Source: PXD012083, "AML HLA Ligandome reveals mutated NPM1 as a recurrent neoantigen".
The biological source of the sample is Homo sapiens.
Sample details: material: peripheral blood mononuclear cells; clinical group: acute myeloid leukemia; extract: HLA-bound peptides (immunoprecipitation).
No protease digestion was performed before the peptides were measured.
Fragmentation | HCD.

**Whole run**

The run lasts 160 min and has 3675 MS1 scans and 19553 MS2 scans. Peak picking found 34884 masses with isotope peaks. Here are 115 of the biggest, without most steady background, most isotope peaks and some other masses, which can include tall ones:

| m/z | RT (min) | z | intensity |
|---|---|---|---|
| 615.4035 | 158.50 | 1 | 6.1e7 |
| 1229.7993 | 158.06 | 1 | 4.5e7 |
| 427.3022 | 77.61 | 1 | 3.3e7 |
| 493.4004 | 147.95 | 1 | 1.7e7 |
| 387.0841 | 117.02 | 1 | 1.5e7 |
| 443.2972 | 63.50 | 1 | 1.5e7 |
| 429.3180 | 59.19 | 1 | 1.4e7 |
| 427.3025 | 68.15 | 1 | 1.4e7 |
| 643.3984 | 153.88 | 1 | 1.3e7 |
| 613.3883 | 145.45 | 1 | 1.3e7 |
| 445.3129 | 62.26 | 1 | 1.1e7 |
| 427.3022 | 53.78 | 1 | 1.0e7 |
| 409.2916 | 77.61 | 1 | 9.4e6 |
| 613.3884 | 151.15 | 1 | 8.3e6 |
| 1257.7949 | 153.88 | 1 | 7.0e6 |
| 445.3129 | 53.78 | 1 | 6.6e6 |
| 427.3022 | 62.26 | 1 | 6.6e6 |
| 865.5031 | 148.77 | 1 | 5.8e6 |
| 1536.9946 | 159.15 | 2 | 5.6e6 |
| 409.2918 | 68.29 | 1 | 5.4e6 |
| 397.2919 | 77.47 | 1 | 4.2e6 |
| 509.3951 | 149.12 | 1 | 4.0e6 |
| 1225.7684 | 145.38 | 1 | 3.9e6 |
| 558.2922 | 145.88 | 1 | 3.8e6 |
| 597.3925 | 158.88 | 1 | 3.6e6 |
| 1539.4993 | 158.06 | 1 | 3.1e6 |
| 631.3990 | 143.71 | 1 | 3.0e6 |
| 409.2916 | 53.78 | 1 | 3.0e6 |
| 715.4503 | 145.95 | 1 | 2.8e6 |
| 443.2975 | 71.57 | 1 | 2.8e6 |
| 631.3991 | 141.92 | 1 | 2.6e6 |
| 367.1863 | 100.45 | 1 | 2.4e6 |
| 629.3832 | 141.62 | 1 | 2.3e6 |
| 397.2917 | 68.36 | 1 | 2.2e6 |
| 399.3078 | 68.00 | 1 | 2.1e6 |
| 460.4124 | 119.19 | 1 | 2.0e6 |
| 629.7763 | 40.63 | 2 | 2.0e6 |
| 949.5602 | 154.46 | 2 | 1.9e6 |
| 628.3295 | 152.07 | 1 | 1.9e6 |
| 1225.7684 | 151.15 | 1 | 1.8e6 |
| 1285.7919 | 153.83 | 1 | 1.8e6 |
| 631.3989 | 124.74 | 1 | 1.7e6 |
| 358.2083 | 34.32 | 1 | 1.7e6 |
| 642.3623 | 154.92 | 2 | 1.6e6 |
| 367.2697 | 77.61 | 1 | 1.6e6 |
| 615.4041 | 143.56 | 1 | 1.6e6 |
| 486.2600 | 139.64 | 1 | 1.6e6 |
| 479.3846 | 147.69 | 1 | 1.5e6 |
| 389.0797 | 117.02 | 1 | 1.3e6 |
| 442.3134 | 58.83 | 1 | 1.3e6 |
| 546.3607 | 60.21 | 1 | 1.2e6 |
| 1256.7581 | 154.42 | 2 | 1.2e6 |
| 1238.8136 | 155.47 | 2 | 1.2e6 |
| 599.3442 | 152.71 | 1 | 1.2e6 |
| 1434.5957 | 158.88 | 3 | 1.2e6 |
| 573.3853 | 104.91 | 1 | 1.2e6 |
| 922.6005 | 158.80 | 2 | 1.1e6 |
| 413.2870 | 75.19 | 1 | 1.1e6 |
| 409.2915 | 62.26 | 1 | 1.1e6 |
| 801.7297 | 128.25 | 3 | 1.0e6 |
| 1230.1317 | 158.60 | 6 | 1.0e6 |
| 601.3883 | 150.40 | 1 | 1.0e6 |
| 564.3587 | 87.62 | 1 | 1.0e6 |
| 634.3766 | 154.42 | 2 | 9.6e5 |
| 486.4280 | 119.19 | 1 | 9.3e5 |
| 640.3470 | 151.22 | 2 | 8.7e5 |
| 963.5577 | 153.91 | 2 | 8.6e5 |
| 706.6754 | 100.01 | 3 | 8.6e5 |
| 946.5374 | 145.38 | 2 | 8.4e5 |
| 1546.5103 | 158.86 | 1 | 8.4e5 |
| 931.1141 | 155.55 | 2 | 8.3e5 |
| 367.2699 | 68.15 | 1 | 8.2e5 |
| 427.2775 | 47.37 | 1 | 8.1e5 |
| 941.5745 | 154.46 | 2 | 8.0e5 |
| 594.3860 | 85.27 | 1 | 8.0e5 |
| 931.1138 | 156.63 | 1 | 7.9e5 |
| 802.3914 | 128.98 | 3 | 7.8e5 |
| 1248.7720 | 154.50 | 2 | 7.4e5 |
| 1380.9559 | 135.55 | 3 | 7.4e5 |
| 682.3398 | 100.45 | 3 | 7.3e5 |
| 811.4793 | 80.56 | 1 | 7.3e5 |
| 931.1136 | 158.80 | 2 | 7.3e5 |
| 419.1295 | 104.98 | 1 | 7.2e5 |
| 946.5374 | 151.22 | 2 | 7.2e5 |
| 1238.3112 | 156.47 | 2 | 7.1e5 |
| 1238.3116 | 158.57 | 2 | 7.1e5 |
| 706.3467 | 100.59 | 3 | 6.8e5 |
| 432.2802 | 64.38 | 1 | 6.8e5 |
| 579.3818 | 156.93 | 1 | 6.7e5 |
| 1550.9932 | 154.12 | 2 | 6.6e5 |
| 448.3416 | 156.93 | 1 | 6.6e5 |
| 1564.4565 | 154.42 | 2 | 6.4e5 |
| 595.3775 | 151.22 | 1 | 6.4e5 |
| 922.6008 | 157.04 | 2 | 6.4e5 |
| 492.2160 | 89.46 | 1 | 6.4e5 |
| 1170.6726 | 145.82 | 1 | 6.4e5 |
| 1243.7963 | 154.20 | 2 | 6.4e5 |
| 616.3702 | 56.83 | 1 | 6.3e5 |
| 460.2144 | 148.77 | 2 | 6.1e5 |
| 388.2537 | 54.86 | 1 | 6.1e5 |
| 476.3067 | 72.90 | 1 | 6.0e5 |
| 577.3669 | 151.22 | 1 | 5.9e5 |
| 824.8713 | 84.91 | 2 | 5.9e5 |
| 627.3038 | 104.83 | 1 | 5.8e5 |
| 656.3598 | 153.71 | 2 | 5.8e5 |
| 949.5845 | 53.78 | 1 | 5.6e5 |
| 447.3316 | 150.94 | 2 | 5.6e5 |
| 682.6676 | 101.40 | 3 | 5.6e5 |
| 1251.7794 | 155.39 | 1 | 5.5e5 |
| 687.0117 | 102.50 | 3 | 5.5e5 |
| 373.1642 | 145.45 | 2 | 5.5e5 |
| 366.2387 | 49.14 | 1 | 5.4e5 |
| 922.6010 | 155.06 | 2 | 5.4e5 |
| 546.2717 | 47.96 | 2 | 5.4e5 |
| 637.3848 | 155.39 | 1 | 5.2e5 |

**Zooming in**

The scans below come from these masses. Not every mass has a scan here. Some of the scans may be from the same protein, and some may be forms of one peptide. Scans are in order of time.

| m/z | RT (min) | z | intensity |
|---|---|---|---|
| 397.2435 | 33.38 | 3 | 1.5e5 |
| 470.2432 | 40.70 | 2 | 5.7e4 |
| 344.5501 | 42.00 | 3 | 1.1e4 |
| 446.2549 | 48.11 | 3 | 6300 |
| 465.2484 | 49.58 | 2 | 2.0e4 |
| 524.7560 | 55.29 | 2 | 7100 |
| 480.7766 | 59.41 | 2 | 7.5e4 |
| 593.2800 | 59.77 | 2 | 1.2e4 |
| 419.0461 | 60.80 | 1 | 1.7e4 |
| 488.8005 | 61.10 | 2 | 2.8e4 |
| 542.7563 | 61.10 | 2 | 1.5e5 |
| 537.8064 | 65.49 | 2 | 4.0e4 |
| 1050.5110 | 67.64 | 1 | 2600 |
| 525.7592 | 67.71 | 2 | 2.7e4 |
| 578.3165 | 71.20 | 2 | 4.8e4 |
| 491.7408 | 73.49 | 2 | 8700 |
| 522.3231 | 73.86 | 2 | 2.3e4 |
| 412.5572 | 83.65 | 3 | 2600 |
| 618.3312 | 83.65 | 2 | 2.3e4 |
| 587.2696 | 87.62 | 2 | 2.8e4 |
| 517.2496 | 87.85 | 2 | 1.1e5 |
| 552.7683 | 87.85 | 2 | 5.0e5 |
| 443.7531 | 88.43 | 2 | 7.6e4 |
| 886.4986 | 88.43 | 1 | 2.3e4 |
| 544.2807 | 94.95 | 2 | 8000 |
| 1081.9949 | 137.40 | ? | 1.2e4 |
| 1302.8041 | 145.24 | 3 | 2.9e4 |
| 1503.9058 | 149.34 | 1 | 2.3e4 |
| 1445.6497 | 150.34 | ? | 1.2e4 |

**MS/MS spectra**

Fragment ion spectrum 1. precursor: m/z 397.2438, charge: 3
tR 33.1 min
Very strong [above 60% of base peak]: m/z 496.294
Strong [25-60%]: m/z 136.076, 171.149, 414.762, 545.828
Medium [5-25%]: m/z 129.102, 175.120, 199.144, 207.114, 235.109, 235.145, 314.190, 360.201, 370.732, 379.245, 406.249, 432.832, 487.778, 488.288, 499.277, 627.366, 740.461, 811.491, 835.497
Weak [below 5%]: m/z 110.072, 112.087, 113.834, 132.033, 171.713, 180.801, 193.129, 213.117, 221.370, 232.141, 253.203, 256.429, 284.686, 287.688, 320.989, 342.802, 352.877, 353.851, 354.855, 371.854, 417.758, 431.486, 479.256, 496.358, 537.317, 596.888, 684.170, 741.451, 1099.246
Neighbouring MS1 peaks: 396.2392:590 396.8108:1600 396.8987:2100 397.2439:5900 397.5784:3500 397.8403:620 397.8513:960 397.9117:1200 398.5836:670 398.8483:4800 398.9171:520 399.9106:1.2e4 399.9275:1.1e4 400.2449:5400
Rank 1: VVYALKRQGR
Assignment confidence: very strong, 99%
From: Histone H4 (H4C1, P62805)
Identified fragments: 175.120 [y1] | 232.141 [y2] | 360.201 [y3] | 379.245 [y6 2+] | 414.762 [y7 2+] | 496.294 [y8 2+] | 545.828 [y9 2+] | 199.144 [b2] | 499.277 [y4-NH3] | 627.366 [y5-NH3] | 314.190 [y5-NH3 2+] | 740.461 [y6-NH3] | 370.732 [y6-NH3 2+] | 811.491 [y7-NH3] | 406.249 [y7-NH3 2+] | 487.778 [y8-NH3 2+] | 537.317 [y9-NH3 2+] | 171.149 [a2] | 207.114 [int. YA-CO] | 235.109 [int. YA] | 112.087 [immonium R-NH3] | 136.076 [immonium Y]

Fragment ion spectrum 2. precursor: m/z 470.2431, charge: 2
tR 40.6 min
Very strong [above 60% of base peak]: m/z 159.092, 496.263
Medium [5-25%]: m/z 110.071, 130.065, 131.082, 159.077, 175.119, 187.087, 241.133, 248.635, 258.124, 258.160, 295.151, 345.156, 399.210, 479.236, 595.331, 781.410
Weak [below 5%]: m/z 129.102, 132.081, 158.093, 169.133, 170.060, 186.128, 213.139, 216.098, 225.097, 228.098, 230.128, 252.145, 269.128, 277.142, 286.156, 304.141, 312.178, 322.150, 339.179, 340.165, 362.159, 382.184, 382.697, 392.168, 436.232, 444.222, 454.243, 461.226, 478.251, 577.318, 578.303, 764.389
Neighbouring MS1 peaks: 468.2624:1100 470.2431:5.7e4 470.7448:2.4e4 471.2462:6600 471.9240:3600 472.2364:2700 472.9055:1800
Rank 1: SAWVPSHR
Assignment confidence: very strong, 99%
From: Inverted formin-2 (INF2, Q27J81)
Identified fragments: 175.119 [y1] | 312.178 [y2] | 399.210 [y3] | 496.263 [y4] | 248.635 [y4 2+] | 595.331 [y5] | 781.410 [y6] | 159.077 [b2] | 345.156 [b3] | 444.222 [b4] | 158.093 [y1-NH3] | 295.151 [y2-NH3] | 382.184 [y3-NH3] | 478.251 [y4-H2O] | 479.236 [y4-NH3] | 577.318 [y5-H2O] | 578.303 [y5-NH3] | 764.389 [y6-NH3] | 382.697 [y6-NH3 2+] | 131.082 [a2] | 225.097 [int. SH] | 230.128 [int. AW-CO] | 258.124 [int. AW] | 258.160 [int. WV-CO] | 286.156 [int. WV] | 304.141 [int. PSH-H2O] | 322.150 [int. PSH] | 454.243 [int. AWVP] | 110.071 [immonium H] | 159.092 [immonium W]

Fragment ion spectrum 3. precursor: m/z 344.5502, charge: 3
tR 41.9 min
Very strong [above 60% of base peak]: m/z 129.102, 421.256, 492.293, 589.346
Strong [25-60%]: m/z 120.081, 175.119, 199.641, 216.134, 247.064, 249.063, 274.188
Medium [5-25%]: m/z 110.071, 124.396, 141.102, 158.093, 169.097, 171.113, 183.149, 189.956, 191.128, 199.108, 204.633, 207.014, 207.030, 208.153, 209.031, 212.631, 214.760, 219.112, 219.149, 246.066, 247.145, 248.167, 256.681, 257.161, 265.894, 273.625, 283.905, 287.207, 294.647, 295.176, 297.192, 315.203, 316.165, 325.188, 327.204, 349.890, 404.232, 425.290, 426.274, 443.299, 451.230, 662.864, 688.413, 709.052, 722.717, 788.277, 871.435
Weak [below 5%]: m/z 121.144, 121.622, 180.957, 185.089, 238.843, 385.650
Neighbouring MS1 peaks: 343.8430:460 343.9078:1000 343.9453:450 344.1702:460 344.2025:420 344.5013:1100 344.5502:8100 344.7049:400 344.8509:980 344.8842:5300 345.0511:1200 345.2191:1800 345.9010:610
Rank 1: KSKVPAFVR
Assignment confidence: very strong, 99%
From: Phosphatidylinositol transfer protein beta isoform (PITPNB, P48739)
Identified fragments: 175.119 [y1] | 274.188 [y2] | 421.256 [y3] | 492.293 [y4] | 589.346 [y5] | 295.176 [y5 2+] | 688.413 [y6] | 216.134 [b2] | 443.299 [b4] | 158.093 [y1-NH3] | 257.161 [y2-NH3] | 404.232 [y3-NH3] | 199.108 [b2-NH3] | 327.204 [b3-NH3] | 425.290 [b4-H2O] | 426.274 [b4-NH3] | 297.192 [b6-H2O 2+] | 141.102 [int. PA-CO] | 169.097 [int. PA] | 219.112 [int. AF] | 219.149 [int. FV-CO] | 247.145 [int. FV] | 315.203 [int. SKV] | 316.165 [int. PAF] | 120.081 [immonium F]

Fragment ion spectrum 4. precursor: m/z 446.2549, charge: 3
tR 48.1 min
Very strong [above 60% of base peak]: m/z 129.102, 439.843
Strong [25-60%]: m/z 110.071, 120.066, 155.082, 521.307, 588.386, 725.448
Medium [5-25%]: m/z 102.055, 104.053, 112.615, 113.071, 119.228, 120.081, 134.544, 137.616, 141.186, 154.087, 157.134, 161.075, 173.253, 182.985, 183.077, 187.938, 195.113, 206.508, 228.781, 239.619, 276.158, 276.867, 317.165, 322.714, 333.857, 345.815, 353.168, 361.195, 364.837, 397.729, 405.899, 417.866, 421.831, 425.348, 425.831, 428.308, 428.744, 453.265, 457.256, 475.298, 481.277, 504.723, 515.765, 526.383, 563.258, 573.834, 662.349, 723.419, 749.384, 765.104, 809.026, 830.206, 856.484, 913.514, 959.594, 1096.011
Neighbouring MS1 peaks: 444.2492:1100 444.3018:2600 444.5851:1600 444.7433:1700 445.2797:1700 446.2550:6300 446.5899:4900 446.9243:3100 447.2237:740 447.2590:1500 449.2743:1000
Rank 1: [-17.0265]-QAIKGMHIRKAT
Assignment confidence: very strong, 99%
From: Large ribosomal subunit protein uL22 (RPL17, P18621)
Identified fragments: 120.066 [y1] | 475.298 [y4] | 588.386 [y5] | 725.448 [y6] | 856.484 [y7] | 428.744 [y7 2+] | 913.514 [y8] | 457.256 [y8 2+] | 521.307 [y9 2+] | 183.077 [b2] | 481.277 [b5] | 749.384 [b7] | 573.834 [b10 2+] | 102.055 [y1-H2O] | 155.082 [a2] | 317.165 [int. KGM] | 104.053 [immonium M] | 110.071 [immonium H]

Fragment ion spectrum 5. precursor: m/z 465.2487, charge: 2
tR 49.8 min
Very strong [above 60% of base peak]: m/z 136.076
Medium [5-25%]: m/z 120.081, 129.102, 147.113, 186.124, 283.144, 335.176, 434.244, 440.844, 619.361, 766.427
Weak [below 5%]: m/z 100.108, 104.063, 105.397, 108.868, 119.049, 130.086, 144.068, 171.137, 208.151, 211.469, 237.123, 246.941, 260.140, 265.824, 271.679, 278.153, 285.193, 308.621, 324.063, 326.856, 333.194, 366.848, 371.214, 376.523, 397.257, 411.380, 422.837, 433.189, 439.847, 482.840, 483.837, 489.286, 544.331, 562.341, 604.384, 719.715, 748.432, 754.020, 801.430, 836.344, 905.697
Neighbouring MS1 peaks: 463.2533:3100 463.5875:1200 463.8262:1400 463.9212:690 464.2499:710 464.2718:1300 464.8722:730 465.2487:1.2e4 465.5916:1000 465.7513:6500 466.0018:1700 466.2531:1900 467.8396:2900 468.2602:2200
Rank 1: YFGKVGMK
Assignment confidence: very strong, 99%
From: Large ribosomal subunit protein uL15 (RPL27A, P46776)
Identified fragments: 147.113 [y1] | 278.153 [y2] | 335.176 [y3] | 434.244 [y4] | 562.341 [y5] | 619.361 [y6] | 766.427 [y7] | 129.102 [y1-H2O] | 130.086 [y1-NH3] | 283.144 [a2] | 186.124 [int. GK] | 285.193 [int. GKV] | 333.194 [int. FGK] | 120.081 [immonium F] | 136.076 [immonium Y]

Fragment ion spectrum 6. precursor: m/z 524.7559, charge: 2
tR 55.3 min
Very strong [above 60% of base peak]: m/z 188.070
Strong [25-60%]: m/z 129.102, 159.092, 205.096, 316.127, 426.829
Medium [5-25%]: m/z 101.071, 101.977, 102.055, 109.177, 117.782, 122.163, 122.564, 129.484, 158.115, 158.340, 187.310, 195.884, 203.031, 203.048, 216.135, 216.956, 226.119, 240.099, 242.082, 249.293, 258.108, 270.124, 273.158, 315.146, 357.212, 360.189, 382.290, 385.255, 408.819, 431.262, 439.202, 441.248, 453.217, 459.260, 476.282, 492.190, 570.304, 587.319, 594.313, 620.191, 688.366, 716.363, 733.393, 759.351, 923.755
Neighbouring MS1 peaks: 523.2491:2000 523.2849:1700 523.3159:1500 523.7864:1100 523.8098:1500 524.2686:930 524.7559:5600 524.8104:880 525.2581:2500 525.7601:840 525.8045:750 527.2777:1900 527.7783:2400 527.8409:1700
Rank 1: KSGSVQEQW
Assignment confidence: very strong, 99%
From: Testis-expressed protein 10 (TEX10, Q9NXF1)
Identified fragments: 205.096 [y1] | 216.135 [b2] | 273.158 [b3] | 360.189 [b4] | 459.260 [b5] | 587.319 [b6] | 716.363 [b7] | 315.146 [y2-H2O] | 316.127 [y2-NH3] | 441.248 [b5-H2O] | 431.262 [a5] | 688.366 [a7] | 101.071 [immonium Q] | 102.055 [immonium E] | 159.092 [immonium W]

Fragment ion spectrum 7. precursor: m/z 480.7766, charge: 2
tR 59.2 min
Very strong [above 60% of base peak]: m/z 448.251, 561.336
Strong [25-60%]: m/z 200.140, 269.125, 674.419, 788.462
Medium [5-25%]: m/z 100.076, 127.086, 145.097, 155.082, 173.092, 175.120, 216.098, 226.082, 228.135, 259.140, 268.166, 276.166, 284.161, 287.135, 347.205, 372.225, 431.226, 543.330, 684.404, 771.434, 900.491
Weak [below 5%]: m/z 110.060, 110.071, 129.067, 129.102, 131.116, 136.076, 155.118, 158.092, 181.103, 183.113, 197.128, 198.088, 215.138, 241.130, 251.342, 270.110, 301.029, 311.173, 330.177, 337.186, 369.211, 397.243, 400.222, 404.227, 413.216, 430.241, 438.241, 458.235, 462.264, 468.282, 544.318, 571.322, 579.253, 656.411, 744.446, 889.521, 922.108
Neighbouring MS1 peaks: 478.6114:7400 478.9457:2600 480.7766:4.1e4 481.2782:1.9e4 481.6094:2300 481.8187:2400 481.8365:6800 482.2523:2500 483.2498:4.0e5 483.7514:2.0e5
Rank 1: ATNILTATR
Assignment confidence: very strong, 99%
From: Arf-GAP with coiled-coil, ANK repeat and PH domain-containing protein 2 (ACAP2, Q15057)
Identified fragments: 175.120 [y1] | 276.166 [y2] | 347.205 [y3] | 448.251 [y4] | 561.336 [y5] | 674.419 [y6] | 788.462 [y7] | 889.521 [y8] | 173.092 [b2] | 287.135 [b3] | 400.222 [b4] | 158.092 [y1-NH3] | 330.177 [y3-NH3] | 430.241 [y4-H2O] | 431.226 [y4-NH3] | 543.330 [y5-H2O] | 656.411 [y6-H2O] | 771.434 [y7-NH3] | 155.082 [b2-H2O] | 269.125 [b3-H2O] | 270.110 [b3-NH3] | 145.097 [a2] | 259.140 [a3] | 372.225 [a4] | 197.128 [int. LT-H2O] | 198.088 [int. TN-H2O] | 200.140 [int. NI-CO] | 215.138 [int. LT] | 216.098 [int. TN] | 228.135 [int. NI]

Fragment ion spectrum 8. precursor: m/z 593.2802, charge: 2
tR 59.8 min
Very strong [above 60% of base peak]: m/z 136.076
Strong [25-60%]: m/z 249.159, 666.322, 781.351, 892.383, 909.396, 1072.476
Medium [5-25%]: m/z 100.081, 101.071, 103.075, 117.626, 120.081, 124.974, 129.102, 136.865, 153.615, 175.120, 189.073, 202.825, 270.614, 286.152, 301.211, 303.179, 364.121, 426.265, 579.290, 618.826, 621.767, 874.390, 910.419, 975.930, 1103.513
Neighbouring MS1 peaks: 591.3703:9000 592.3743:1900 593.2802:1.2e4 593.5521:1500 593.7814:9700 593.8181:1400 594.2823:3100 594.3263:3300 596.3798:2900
Rank 1: IYQDSFEQR
Assignment confidence: very strong, 99%
From: Cullin-4B (CUL4B, Q13620)
Identified fragments: 175.120 [y1] | 303.179 [y2] | 579.290 [y4] | 666.322 [y5] | 781.351 [y6] | 1072.476 [y8] | 286.152 [y2-NH3] | 892.383 [y7-NH3] | 249.159 [a2] | 101.071 [immonium Q] | 120.081 [immonium F] | 136.076 [immonium Y]

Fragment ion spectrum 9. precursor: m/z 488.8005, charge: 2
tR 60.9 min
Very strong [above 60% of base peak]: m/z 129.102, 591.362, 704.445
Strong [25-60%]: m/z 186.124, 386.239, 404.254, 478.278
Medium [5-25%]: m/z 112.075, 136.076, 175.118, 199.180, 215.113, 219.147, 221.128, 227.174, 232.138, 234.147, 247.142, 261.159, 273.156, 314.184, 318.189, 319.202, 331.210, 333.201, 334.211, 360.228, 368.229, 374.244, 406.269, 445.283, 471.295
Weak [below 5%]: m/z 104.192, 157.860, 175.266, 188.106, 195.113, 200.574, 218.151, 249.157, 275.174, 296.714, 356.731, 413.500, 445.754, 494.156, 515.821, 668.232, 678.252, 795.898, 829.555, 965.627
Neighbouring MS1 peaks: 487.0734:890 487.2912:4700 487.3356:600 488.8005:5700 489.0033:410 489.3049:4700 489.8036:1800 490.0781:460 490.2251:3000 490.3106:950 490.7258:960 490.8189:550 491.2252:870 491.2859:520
Rank 1: SGKIIFVGR
Assignment confidence: very strong, 99%
From: Polyadenylate-binding protein 4 (PABPC4, Q13310)
Identified fragments: 175.118 [y1] | 232.138 [y2] | 331.210 [y3] | 478.278 [y4] | 591.362 [y5] | 704.445 [y6] | 445.283 [y8 2+] | 273.156 [b3] | 386.239 [b4] | 215.113 [y2-NH3] | 314.184 [y3-NH3] | 368.229 [b4-H2O] | 186.124 [int. GK] | 199.180 [int. II-CO] | 219.147 [int. FV-CO] | 227.174 [int. II] | 247.142 [int. FV] | 261.159 [int. IF] | 360.228 [int. IFV] | 374.244 [int. IIF]

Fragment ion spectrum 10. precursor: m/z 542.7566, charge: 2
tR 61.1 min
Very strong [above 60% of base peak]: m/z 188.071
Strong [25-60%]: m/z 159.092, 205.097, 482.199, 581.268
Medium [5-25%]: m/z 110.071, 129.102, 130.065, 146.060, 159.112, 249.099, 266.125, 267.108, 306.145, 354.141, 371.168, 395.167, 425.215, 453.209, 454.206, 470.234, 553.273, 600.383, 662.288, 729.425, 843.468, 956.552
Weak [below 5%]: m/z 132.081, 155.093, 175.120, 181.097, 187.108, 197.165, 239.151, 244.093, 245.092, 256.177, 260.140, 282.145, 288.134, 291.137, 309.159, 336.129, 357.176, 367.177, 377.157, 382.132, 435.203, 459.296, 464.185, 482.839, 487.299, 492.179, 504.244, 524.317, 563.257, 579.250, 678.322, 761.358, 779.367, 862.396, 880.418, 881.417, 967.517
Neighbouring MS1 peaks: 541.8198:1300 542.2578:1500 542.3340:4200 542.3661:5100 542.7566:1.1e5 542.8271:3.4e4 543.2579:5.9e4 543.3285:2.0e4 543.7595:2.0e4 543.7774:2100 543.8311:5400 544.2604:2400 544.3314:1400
Rank 1: VSEHQPTTW
Assignment confidence: very strong, 99%
From: Dolichyl-diphosphooligosaccharide--protein glycosyltransferase subunit STT3B (STT3B, Q8TCJ2) (or a close relative)
Identified fragments: 205.097 [y1] | 306.145 [y2] | 504.244 [y4] | 187.108 [b2] | 453.209 [b4] | 581.268 [b5] | 291.137 [b5 2+] | 678.322 [b6] | 779.367 [b7] | 880.418 [b8] | 288.134 [y2-H2O] | 435.203 [b4-H2O] | 563.257 [b5-H2O] | 761.358 [b7-H2O] | 159.112 [a2] | 425.215 [a4] | 553.273 [a5] | 336.129 [int. SEH-H2O] | 354.141 [int. SEH] | 377.157 [int. EHQ-H2O] | 395.167 [int. EHQ] | 482.199 [int. SEHQ] | 110.071 [immonium H] | 159.092 [immonium W]
Further peaks fit a co-eluting peptide: KLNEILQAR [z=2] - 175.120 [y1] | 487.299 [y4] | 600.383 [y5] | 729.425 [y6] | 843.468 [y7] | 956.552 [y8]

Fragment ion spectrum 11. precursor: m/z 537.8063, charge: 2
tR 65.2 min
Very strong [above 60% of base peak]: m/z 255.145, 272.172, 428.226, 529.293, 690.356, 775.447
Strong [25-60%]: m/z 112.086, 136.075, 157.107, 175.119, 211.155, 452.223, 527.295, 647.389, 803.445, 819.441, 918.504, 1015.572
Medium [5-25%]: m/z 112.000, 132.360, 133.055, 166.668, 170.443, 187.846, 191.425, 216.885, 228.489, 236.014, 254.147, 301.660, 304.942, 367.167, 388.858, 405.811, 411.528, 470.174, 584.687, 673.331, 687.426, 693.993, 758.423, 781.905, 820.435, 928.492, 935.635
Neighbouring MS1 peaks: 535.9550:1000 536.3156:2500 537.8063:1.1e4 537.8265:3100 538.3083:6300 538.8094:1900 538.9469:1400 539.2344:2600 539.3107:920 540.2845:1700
Rank 1: RVGDVYIPR
Assignment confidence: very strong, 99%
From: Serine/arginine-rich splicing factor 2 (SRSF2, Q01130) (or a close relative)
Identified fragments: 175.119 [y1] | 272.172 [y2] | 647.389 [y5] | 819.441 [y7] | 918.504 [y8] | 428.226 [b4] | 527.295 [b5] | 690.356 [b6] | 803.445 [b7] | 157.107 [y1-H2O] | 255.145 [y2-NH3] | 673.331 [b6-NH3] | 775.447 [a7] | 529.293 [p-NH3 2+] | 112.086 [immonium R-NH3] | 136.075 [immonium Y]

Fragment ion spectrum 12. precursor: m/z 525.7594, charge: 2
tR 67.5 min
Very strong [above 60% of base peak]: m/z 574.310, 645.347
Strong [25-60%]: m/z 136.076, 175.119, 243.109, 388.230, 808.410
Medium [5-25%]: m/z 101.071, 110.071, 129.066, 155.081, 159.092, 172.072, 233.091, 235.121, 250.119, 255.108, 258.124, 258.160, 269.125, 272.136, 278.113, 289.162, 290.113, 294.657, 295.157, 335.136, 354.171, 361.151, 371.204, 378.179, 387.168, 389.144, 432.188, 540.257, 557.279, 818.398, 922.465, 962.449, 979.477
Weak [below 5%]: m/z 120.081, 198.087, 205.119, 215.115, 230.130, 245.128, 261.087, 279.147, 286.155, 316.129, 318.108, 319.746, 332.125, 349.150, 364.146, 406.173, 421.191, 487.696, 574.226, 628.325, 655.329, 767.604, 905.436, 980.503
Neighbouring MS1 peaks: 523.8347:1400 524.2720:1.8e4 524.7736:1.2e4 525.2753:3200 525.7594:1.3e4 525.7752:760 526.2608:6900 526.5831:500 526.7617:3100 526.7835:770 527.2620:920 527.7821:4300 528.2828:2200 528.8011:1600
Rank 1: AGNYAWVNR
Assignment confidence: very strong, 99%
From: RNA-splicing ligase RtcB homolog (RTCB, Q9Y3I0)
Identified fragments: 175.119 [y1] | 289.162 [y2] | 388.230 [y3] | 574.310 [y4] | 645.347 [y5] | 808.410 [y6] | 979.477 [y8] | 129.066 [b2] | 243.109 [b3] | 406.173 [b4] | 272.136 [y2-NH3] | 371.204 [y3-NH3] | 557.279 [y4-NH3] | 279.147 [y4-NH3 2+] | 628.325 [y5-NH3] | 962.449 [y8-NH3] | 389.144 [b4-NH3] | 101.071 [a2] | 215.115 [a3] | 378.179 [a4] | 172.072 [int. GN] | 230.130 [int. AW-CO] | 250.119 [int. NY-CO] | 258.124 [int. AW] | 258.160 [int. WV-CO] | 278.113 [int. NY] | 286.155 [int. WV] | 335.136 [int. GNY] | 349.150 [int. NYA] | 421.191 [int. YAW] | 136.076 [immonium Y] | 159.092 [immonium W]

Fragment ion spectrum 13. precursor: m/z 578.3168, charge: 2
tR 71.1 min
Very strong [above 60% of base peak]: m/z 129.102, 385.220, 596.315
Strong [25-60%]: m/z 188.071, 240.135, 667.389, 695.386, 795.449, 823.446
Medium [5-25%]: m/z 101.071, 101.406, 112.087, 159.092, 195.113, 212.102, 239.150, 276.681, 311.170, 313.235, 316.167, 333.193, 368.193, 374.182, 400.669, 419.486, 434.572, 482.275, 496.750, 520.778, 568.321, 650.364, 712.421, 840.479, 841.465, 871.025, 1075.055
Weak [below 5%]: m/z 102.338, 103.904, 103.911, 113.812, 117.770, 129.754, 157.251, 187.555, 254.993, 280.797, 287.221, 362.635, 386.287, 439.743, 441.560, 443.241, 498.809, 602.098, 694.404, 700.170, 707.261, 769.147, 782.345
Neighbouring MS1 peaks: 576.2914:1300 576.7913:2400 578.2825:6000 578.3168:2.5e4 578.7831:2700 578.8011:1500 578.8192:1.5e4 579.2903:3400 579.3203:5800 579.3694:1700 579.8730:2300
Rank 1: RLDPNVQKW
Assignment confidence: very strong, 99%
From: Parafibromin (CDC73, Q6P1J9)
Identified fragments: 333.193 [y2] | 385.220 [b3] | 482.275 [b4] | 596.315 [b5] | 695.386 [b6] | 823.446 [b7] | 316.167 [y2-NH3] | 443.241 [y3-H2O] | 368.193 [b3-NH3] | 568.321 [a5] | 667.389 [a6] | 795.449 [a7] | 311.170 [int. PNV] | 101.071 [immonium Q] | 112.087 [immonium R-NH3] | 159.092 [immonium W]

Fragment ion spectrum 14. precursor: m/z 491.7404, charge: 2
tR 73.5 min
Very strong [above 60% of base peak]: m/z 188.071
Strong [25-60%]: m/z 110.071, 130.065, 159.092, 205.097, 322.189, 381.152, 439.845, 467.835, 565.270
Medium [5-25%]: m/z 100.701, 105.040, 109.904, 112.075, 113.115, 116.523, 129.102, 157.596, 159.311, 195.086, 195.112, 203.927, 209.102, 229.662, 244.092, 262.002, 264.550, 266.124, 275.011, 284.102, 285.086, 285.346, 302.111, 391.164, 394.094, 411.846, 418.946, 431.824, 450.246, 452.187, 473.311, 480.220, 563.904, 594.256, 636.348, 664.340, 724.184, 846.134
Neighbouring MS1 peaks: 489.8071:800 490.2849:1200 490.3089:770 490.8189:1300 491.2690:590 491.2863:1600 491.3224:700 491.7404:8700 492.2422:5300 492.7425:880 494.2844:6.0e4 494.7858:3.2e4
Rank 1: LAHGADVNW
Assignment confidence: very strong, 99%
From: Arf-GAP with coiled-coil, ANK repeat and PH domain-containing protein 2 (ACAP2, Q15057) (or a close relative)
Identified fragments: 205.097 [y1] | 322.189 [b3] | 450.246 [b5] | 565.270 [b6] | 664.340 [b7] | 302.111 [y2-NH3] | 391.164 [y7-NH3 2+] | 636.348 [a7] | 244.092 [int. GAD] | 266.124 [int. AHG] | 381.152 [int. HGAD] | 110.071 [immonium H] | 159.092 [immonium W]

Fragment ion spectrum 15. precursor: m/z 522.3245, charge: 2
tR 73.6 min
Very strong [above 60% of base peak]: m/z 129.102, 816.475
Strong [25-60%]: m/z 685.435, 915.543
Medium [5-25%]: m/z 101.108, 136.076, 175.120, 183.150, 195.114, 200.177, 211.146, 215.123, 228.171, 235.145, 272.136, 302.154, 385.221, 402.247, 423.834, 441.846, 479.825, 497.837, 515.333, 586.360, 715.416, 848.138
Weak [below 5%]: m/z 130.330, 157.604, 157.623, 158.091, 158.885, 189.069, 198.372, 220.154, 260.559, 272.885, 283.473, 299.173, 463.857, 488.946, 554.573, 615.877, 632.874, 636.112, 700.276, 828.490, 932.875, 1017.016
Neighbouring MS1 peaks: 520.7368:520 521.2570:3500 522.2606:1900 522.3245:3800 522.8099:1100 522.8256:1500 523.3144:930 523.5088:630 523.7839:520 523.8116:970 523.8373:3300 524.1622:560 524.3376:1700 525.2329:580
Rank 1: KVMGILINR
Assignment confidence: very strong, 99%
From: Serine/threonine-protein phosphatase 6 regulatory subunit 1 (PPP6R1, Q9UPN7)
Identified fragments: 175.120 [y1] | 402.247 [y3] | 515.333 [y4] | 685.435 [y6] | 816.475 [y7] | 915.543 [y8] | 228.171 [b2] | 158.091 [y1-NH3] | 272.136 [y2-NH3] | 385.221 [y3-NH3] | 211.146 [b2-NH3] | 101.108 [a1] | 200.177 [a2] | 189.069 [int. MG] | 302.154 [int. MGI]

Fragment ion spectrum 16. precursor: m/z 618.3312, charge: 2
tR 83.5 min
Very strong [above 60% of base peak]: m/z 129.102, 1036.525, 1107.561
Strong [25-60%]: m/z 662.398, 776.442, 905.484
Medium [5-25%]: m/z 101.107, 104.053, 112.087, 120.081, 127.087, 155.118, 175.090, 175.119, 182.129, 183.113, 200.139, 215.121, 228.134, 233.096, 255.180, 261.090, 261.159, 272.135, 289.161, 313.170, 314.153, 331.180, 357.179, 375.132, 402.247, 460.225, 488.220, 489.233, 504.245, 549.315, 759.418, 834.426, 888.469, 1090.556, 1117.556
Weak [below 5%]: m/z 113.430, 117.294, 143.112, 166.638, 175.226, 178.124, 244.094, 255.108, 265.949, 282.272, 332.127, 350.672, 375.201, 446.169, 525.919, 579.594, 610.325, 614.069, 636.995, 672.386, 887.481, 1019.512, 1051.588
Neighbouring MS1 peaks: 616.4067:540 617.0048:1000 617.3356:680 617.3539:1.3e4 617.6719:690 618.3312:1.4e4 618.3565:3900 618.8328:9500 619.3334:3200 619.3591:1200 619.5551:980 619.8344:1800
Rank 1: KAMENLFINR
Assignment confidence: very strong, 99%
From: Polyunsaturated fatty acid 5-lipoxygenase (ALOX5, P09917)
Identified fragments: 175.119 [y1] | 289.161 [y2] | 402.247 [y3] | 549.315 [y4] | 662.398 [y5] | 776.442 [y6] | 905.484 [y7] | 1036.525 [y8] | 1107.561 [y9] | 200.139 [b2] | 331.180 [b3] | 460.225 [b4] | 272.135 [y2-NH3] | 759.418 [y6-NH3] | 887.481 [y7-H2O] | 182.129 [b2-H2O] | 183.113 [b2-NH3] | 313.170 [b3-H2O] | 314.153 [b3-NH3] | 101.107 [a1] | 228.134 [int. NL] | 233.096 [int. ME-CO] | 244.094 [int. EN] | 261.090 [int. ME] | 261.159 [int. LF] | 332.127 [int. AME] | 357.179 [int. ENL] | 375.132 [int. MEN] | 375.201 [int. NLF] | 446.169 [int. AMEN] | 488.220 [int. MENL] | 504.245 [int. ENLF] | 104.053 [immonium M] | 112.087 [immonium R-NH3] | 120.081 [immonium F]

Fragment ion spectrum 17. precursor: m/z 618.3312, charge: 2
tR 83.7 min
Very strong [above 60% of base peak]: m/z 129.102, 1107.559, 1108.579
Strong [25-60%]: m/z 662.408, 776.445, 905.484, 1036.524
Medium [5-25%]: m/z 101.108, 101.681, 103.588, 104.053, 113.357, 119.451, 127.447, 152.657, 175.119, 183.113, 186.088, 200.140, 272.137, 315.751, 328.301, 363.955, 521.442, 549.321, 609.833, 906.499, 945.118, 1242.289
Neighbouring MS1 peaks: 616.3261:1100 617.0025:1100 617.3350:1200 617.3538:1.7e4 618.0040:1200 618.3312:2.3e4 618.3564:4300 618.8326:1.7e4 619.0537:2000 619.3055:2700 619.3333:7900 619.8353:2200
Same precursor as scan 16 and at about the same time. Shared peaks include scan 16's b2, y1, y4, y5, y6, y7, y8 and y9.
Rank 1: KAMENLFINR
Assignment confidence: very strong, 99%
From: Polyunsaturated fatty acid 5-lipoxygenase (ALOX5, P09917)
Identified fragments: 175.119 [y1] | 549.321 [y4] | 662.408 [y5] | 776.445 [y6] | 905.484 [y7] | 1036.524 [y8] | 1107.559 [y9] | 200.140 [b2] | 272.137 [y2-NH3] | 183.113 [b2-NH3] | 101.108 [a1] | 104.053 [immonium M]

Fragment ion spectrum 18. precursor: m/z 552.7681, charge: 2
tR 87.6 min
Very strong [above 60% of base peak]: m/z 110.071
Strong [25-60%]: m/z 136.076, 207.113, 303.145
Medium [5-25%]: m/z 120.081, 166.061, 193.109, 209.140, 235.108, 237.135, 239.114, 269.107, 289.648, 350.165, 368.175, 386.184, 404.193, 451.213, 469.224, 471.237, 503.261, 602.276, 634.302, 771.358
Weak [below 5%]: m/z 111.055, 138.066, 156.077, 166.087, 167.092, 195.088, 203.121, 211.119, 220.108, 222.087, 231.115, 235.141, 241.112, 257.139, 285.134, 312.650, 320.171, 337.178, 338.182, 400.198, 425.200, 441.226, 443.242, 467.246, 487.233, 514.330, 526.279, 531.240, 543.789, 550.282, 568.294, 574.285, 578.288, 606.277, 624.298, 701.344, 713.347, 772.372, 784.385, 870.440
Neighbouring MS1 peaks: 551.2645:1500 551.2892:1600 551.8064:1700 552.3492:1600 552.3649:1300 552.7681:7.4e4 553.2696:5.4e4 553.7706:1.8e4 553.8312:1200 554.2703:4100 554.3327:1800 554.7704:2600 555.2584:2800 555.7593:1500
Rank 1: AYVHMVTHF
Assignment confidence: very strong, 99%
From: Bax inhibitor 1 (TMBIM6, P55061)
Identified fragments: 166.087 [y1] | 303.145 [y2] | 404.193 [y3] | 503.261 [y4] | 634.302 [y5] | 771.358 [y6] | 386.184 [y6 2+] | 235.108 [b2] | 471.237 [b4] | 602.276 [b5] | 701.344 [b6] | 285.134 [y2-H2O] | 784.385 [b7-H2O] | 207.113 [a2] | 443.242 [a4] | 574.285 [a5] | 203.121 [int. MV-CO] | 209.140 [int. VH-CO] | 211.119 [int. TH-CO] | 231.115 [int. MV] | 237.135 [int. VH] | 239.114 [int. TH] | 241.112 [int. HM-CO] | 269.107 [int. HM] | 320.171 [int. VTH-H2O] | 338.182 [int. VTH] | 368.175 [int. VHM] | 400.198 [int. YVH] | 467.246 [int. VHMV] | 469.224 [int. HMVT] | 531.240 [int. YVHM] | 110.071 [immonium H] | 120.081 [immonium F] | 136.076 [immonium Y]

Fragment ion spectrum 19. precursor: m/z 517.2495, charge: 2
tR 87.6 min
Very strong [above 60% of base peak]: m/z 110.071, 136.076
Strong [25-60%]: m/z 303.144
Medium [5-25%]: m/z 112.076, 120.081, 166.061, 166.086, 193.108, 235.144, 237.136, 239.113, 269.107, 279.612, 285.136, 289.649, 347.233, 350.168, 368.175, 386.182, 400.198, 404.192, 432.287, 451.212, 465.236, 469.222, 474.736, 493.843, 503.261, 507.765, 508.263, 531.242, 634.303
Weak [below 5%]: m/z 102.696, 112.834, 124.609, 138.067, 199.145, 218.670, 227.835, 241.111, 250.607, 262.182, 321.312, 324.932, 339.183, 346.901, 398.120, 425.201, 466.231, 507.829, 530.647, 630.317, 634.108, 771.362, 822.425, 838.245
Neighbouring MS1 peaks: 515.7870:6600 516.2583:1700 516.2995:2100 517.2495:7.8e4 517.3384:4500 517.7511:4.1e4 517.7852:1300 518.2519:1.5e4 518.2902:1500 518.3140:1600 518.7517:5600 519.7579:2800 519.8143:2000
Compared with scan 18, this peptide measures about 71.04 Da lighter. Recurring here: that scan's y1, y2, y3, y4, y5, y6 and y6 2+. Moved by the same mass: that scan's b4 to 400.198 (b3 here), b5 to 531.242 (b4 here), b6 to 630.317 (b5 here).
Rank 1: YVHMVTHF
Assignment confidence: very strong, 99%
From: Bax inhibitor 1 (TMBIM6, P55061)
Identified fragments: 166.086 [y1] | 303.144 [y2] | 404.192 [y3] | 503.261 [y4] | 634.303 [y5] | 771.362 [y6] | 386.182 [y6 2+] | 400.198 [b3] | 531.242 [b4] | 630.317 [b5] | 285.136 [y2-H2O] | 235.144 [a2] | 237.136 [int. VH] | 239.113 [int. TH] | 241.111 [int. HM-CO] | 269.107 [int. HM] | 368.175 [int. VHM] | 469.222 [int. HMVT] | 110.071 [immonium H] | 120.081 [immonium F] | 136.076 [immonium Y]

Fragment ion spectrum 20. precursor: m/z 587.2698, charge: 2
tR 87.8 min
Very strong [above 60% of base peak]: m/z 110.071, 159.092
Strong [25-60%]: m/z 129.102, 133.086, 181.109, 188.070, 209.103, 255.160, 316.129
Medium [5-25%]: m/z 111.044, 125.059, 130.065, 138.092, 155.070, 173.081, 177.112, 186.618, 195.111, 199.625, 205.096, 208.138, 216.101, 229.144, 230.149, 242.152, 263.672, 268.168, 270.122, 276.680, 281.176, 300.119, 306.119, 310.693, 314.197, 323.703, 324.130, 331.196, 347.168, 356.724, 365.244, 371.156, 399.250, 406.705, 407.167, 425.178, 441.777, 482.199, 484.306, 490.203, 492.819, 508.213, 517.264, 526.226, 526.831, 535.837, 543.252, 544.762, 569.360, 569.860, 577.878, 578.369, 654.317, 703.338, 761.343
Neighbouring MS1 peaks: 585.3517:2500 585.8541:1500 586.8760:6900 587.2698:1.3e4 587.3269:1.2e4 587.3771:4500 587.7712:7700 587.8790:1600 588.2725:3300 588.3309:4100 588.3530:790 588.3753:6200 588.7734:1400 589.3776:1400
Rank 1: HADTTKWEW
Assignment confidence: very strong, 99%
From: Splicing factor 3B subunit 5 (SF3B5, Q9BWJ5)
Identified fragments: 205.096 [y1] | 209.103 [b2] | 324.130 [b3] | 425.178 [b4] | 526.226 [b5] | 654.317 [b6] | 316.129 [y2-H2O] | 306.119 [b3-H2O] | 407.167 [b4-H2O] | 508.213 [b5-H2O] | 181.109 [a2] | 230.149 [int. TK] | 331.196 [int. TTK] | 110.071 [immonium H] | 159.092 [immonium W]

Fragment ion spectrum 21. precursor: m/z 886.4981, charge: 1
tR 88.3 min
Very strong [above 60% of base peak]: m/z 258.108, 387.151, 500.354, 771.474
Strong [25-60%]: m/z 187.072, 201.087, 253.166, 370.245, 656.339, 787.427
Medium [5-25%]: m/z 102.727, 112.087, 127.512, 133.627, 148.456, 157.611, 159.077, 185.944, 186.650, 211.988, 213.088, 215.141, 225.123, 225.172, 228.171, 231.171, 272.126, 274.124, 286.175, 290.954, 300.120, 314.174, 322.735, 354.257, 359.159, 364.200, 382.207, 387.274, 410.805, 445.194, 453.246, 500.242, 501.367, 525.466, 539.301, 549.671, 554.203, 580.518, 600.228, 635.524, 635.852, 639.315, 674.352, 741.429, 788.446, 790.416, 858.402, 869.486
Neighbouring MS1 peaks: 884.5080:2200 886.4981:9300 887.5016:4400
Rank 1: DAAEIRLV
Assignment confidence: very strong, 99%
From: Nucleolin (NCL, P19338)
Identified fragments: 231.171 [y2] | 387.274 [y3] | 500.354 [y4] | 771.474 [y7] | 187.072 [b2] | 258.108 [b3] | 387.151 [b4] | 500.242 [b5] | 656.339 [b6] | 639.315 [b6-NH3] | 159.077 [a2] | 359.159 [a4] | 869.486 [p-NH3] | 201.087 [int. AE] | 272.126 [int. AAE] | 314.174 [int. AEI] | 112.087 [immonium R-NH3]

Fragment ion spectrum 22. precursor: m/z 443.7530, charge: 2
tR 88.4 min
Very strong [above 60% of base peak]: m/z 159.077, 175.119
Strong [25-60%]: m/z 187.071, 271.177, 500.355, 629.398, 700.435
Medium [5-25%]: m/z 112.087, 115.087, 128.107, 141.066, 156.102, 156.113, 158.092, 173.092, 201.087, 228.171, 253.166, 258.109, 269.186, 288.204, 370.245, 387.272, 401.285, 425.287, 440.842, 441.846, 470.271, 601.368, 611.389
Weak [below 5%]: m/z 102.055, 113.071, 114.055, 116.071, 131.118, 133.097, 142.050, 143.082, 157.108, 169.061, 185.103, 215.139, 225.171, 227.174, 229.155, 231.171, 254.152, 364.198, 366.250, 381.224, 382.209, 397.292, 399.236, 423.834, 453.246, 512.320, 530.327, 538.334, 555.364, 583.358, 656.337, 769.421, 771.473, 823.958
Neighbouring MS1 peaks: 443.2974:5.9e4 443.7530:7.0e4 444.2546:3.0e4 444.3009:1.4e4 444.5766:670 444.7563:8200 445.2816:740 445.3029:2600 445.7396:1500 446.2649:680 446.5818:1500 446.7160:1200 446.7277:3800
Same neutral mass as scan 21, in a different charge state and at about the same time. Recurring here: that scan's b2, b3, b6, y2, y3, y4 and y7.
Rank 1: DAAEIRLV
Assignment confidence: very strong, 99%
From: Nucleolin (NCL, P19338)
Identified fragments: 231.171 [y2] | 387.272 [y3] | 500.355 [y4] | 629.398 [y5] | 700.435 [y6] | 771.473 [y7] | 187.071 [b2] | 258.109 [b3] | 656.337 [b6] | 769.421 [b7] | 370.245 [y3-NH3] | 611.389 [y5-H2O] | 169.061 [b2-H2O] | 159.077 [a2] | 115.087 [int. AA-CO] | 143.082 [int. AA] | 173.092 [int. AE-CO] | 201.087 [int. AE] | 381.224 [int. EIR-H2O] | 399.236 [int. EIR] | 470.271 [int. AEIR] | 512.320 [int. EIRL] | 102.055 [immonium E] | 112.087 [immonium R-NH3]

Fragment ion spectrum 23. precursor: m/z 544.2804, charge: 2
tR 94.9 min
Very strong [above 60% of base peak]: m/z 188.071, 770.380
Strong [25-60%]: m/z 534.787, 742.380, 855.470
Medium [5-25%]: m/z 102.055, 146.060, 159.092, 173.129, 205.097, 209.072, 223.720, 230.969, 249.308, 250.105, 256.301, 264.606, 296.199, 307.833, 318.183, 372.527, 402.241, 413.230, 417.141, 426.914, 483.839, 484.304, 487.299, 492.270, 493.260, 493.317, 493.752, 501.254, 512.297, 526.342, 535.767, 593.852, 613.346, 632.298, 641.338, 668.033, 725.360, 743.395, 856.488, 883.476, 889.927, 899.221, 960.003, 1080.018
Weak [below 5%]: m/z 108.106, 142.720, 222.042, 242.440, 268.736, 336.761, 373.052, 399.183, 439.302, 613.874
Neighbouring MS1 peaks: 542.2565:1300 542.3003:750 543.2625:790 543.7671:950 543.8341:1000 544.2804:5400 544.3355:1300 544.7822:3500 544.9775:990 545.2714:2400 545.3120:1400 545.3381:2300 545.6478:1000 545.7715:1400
Rank 1: RGAQVEEIW
Assignment confidence: very strong, 99%
From: Ubiquitin carboxyl-terminal hydrolase isozyme L5 (UCHL5, Q9Y5K5)
Identified fragments: 205.097 [y1] | 318.183 [y2] | 413.230 [b4] | 512.297 [b5] | 641.338 [b6] | 770.380 [b7] | 883.476 [b8] | 484.304 [a5] | 613.346 [a6] | 855.470 [a8] | 535.767 [p-NH3 2+] | 102.055 [immonium E] | 159.092 [immonium W]

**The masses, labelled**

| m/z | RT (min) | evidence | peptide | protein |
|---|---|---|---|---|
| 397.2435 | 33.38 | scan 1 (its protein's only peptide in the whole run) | VVYALKRQGR | H4C1 (rests on one peptide) |
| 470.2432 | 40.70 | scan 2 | SAWVPSHR | INF2 |
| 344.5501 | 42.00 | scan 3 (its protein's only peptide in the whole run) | KSKVPAFVR | PITPNB (rests on one peptide) |
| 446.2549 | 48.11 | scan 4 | [-17.0265]-QAIKGMHIRKAT | RPL17 |
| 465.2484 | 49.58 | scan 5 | YFGKVGMK | RPL27A |
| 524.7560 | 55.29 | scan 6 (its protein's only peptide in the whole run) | KSGSVQEQW | TEX10 (rests on one peptide) |
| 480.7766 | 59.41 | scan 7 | ATNILTATR | ACAP2 |
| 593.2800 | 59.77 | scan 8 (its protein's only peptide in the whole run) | IYQDSFEQR | CUL4B (rests on one peptide) |
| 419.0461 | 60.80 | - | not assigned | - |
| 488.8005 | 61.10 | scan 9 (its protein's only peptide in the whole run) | SGKIIFVGR | PABPC4 (rests on one peptide) |
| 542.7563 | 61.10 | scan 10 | VSEHQPTTW | STT3B (or a close relative) |
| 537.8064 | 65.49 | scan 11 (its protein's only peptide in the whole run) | RVGDVYIPR | SRSF2 (or a close relative) (rests on one peptide) |
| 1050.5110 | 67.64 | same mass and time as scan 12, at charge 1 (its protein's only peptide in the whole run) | AGNYAWVNR | RTCB (rests on one peptide) |
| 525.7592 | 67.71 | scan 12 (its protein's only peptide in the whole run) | AGNYAWVNR | RTCB (rests on one peptide) |
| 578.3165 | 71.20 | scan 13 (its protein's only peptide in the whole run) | RLDPNVQKW | CDC73 (rests on one peptide) |
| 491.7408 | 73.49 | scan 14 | LAHGADVNW | ACAP2 (or a close relative) |
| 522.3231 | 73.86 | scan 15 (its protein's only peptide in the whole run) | KVMGILINR | PPP6R1 (rests on one peptide) |
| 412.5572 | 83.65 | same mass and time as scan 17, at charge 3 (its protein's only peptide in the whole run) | KAMENLFINR | ALOX5 (rests on one peptide) |
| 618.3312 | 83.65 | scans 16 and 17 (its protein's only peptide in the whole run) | KAMENLFINR | ALOX5 (rests on one peptide) |
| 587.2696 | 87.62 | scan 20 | HADTTKWEW | SF3B5 |
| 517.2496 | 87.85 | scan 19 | YVHMVTHF | TMBIM6 |
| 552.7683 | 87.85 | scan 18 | AYVHMVTHF | TMBIM6 |
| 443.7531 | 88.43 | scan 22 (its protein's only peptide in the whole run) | DAAEIRLV | NCL (rests on one peptide) |
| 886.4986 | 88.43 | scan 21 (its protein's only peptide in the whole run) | DAAEIRLV | NCL (rests on one peptide) |
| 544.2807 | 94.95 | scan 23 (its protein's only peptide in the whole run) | RGAQVEEIW | UCHL5 (rests on one peptide) |
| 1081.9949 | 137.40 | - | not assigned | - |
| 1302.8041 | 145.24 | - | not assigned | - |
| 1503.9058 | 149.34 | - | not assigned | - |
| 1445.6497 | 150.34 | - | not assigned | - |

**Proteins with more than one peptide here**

- Scans 7 and 14: 2 peptides of Arf-GAP with coiled-coil, ANK repeat and PH domain-containing protein 2 (ACAP2, Q15057). These scans cover residues 155-163 and 626-634 of its 778 residues. 1 of the peptides could also come from a close relative.
- Scans 18 and 19: 2 peptides of Bax inhibitor 1 (TMBIM6, P55061). These scans cover residues 45-53 of its 237 residues.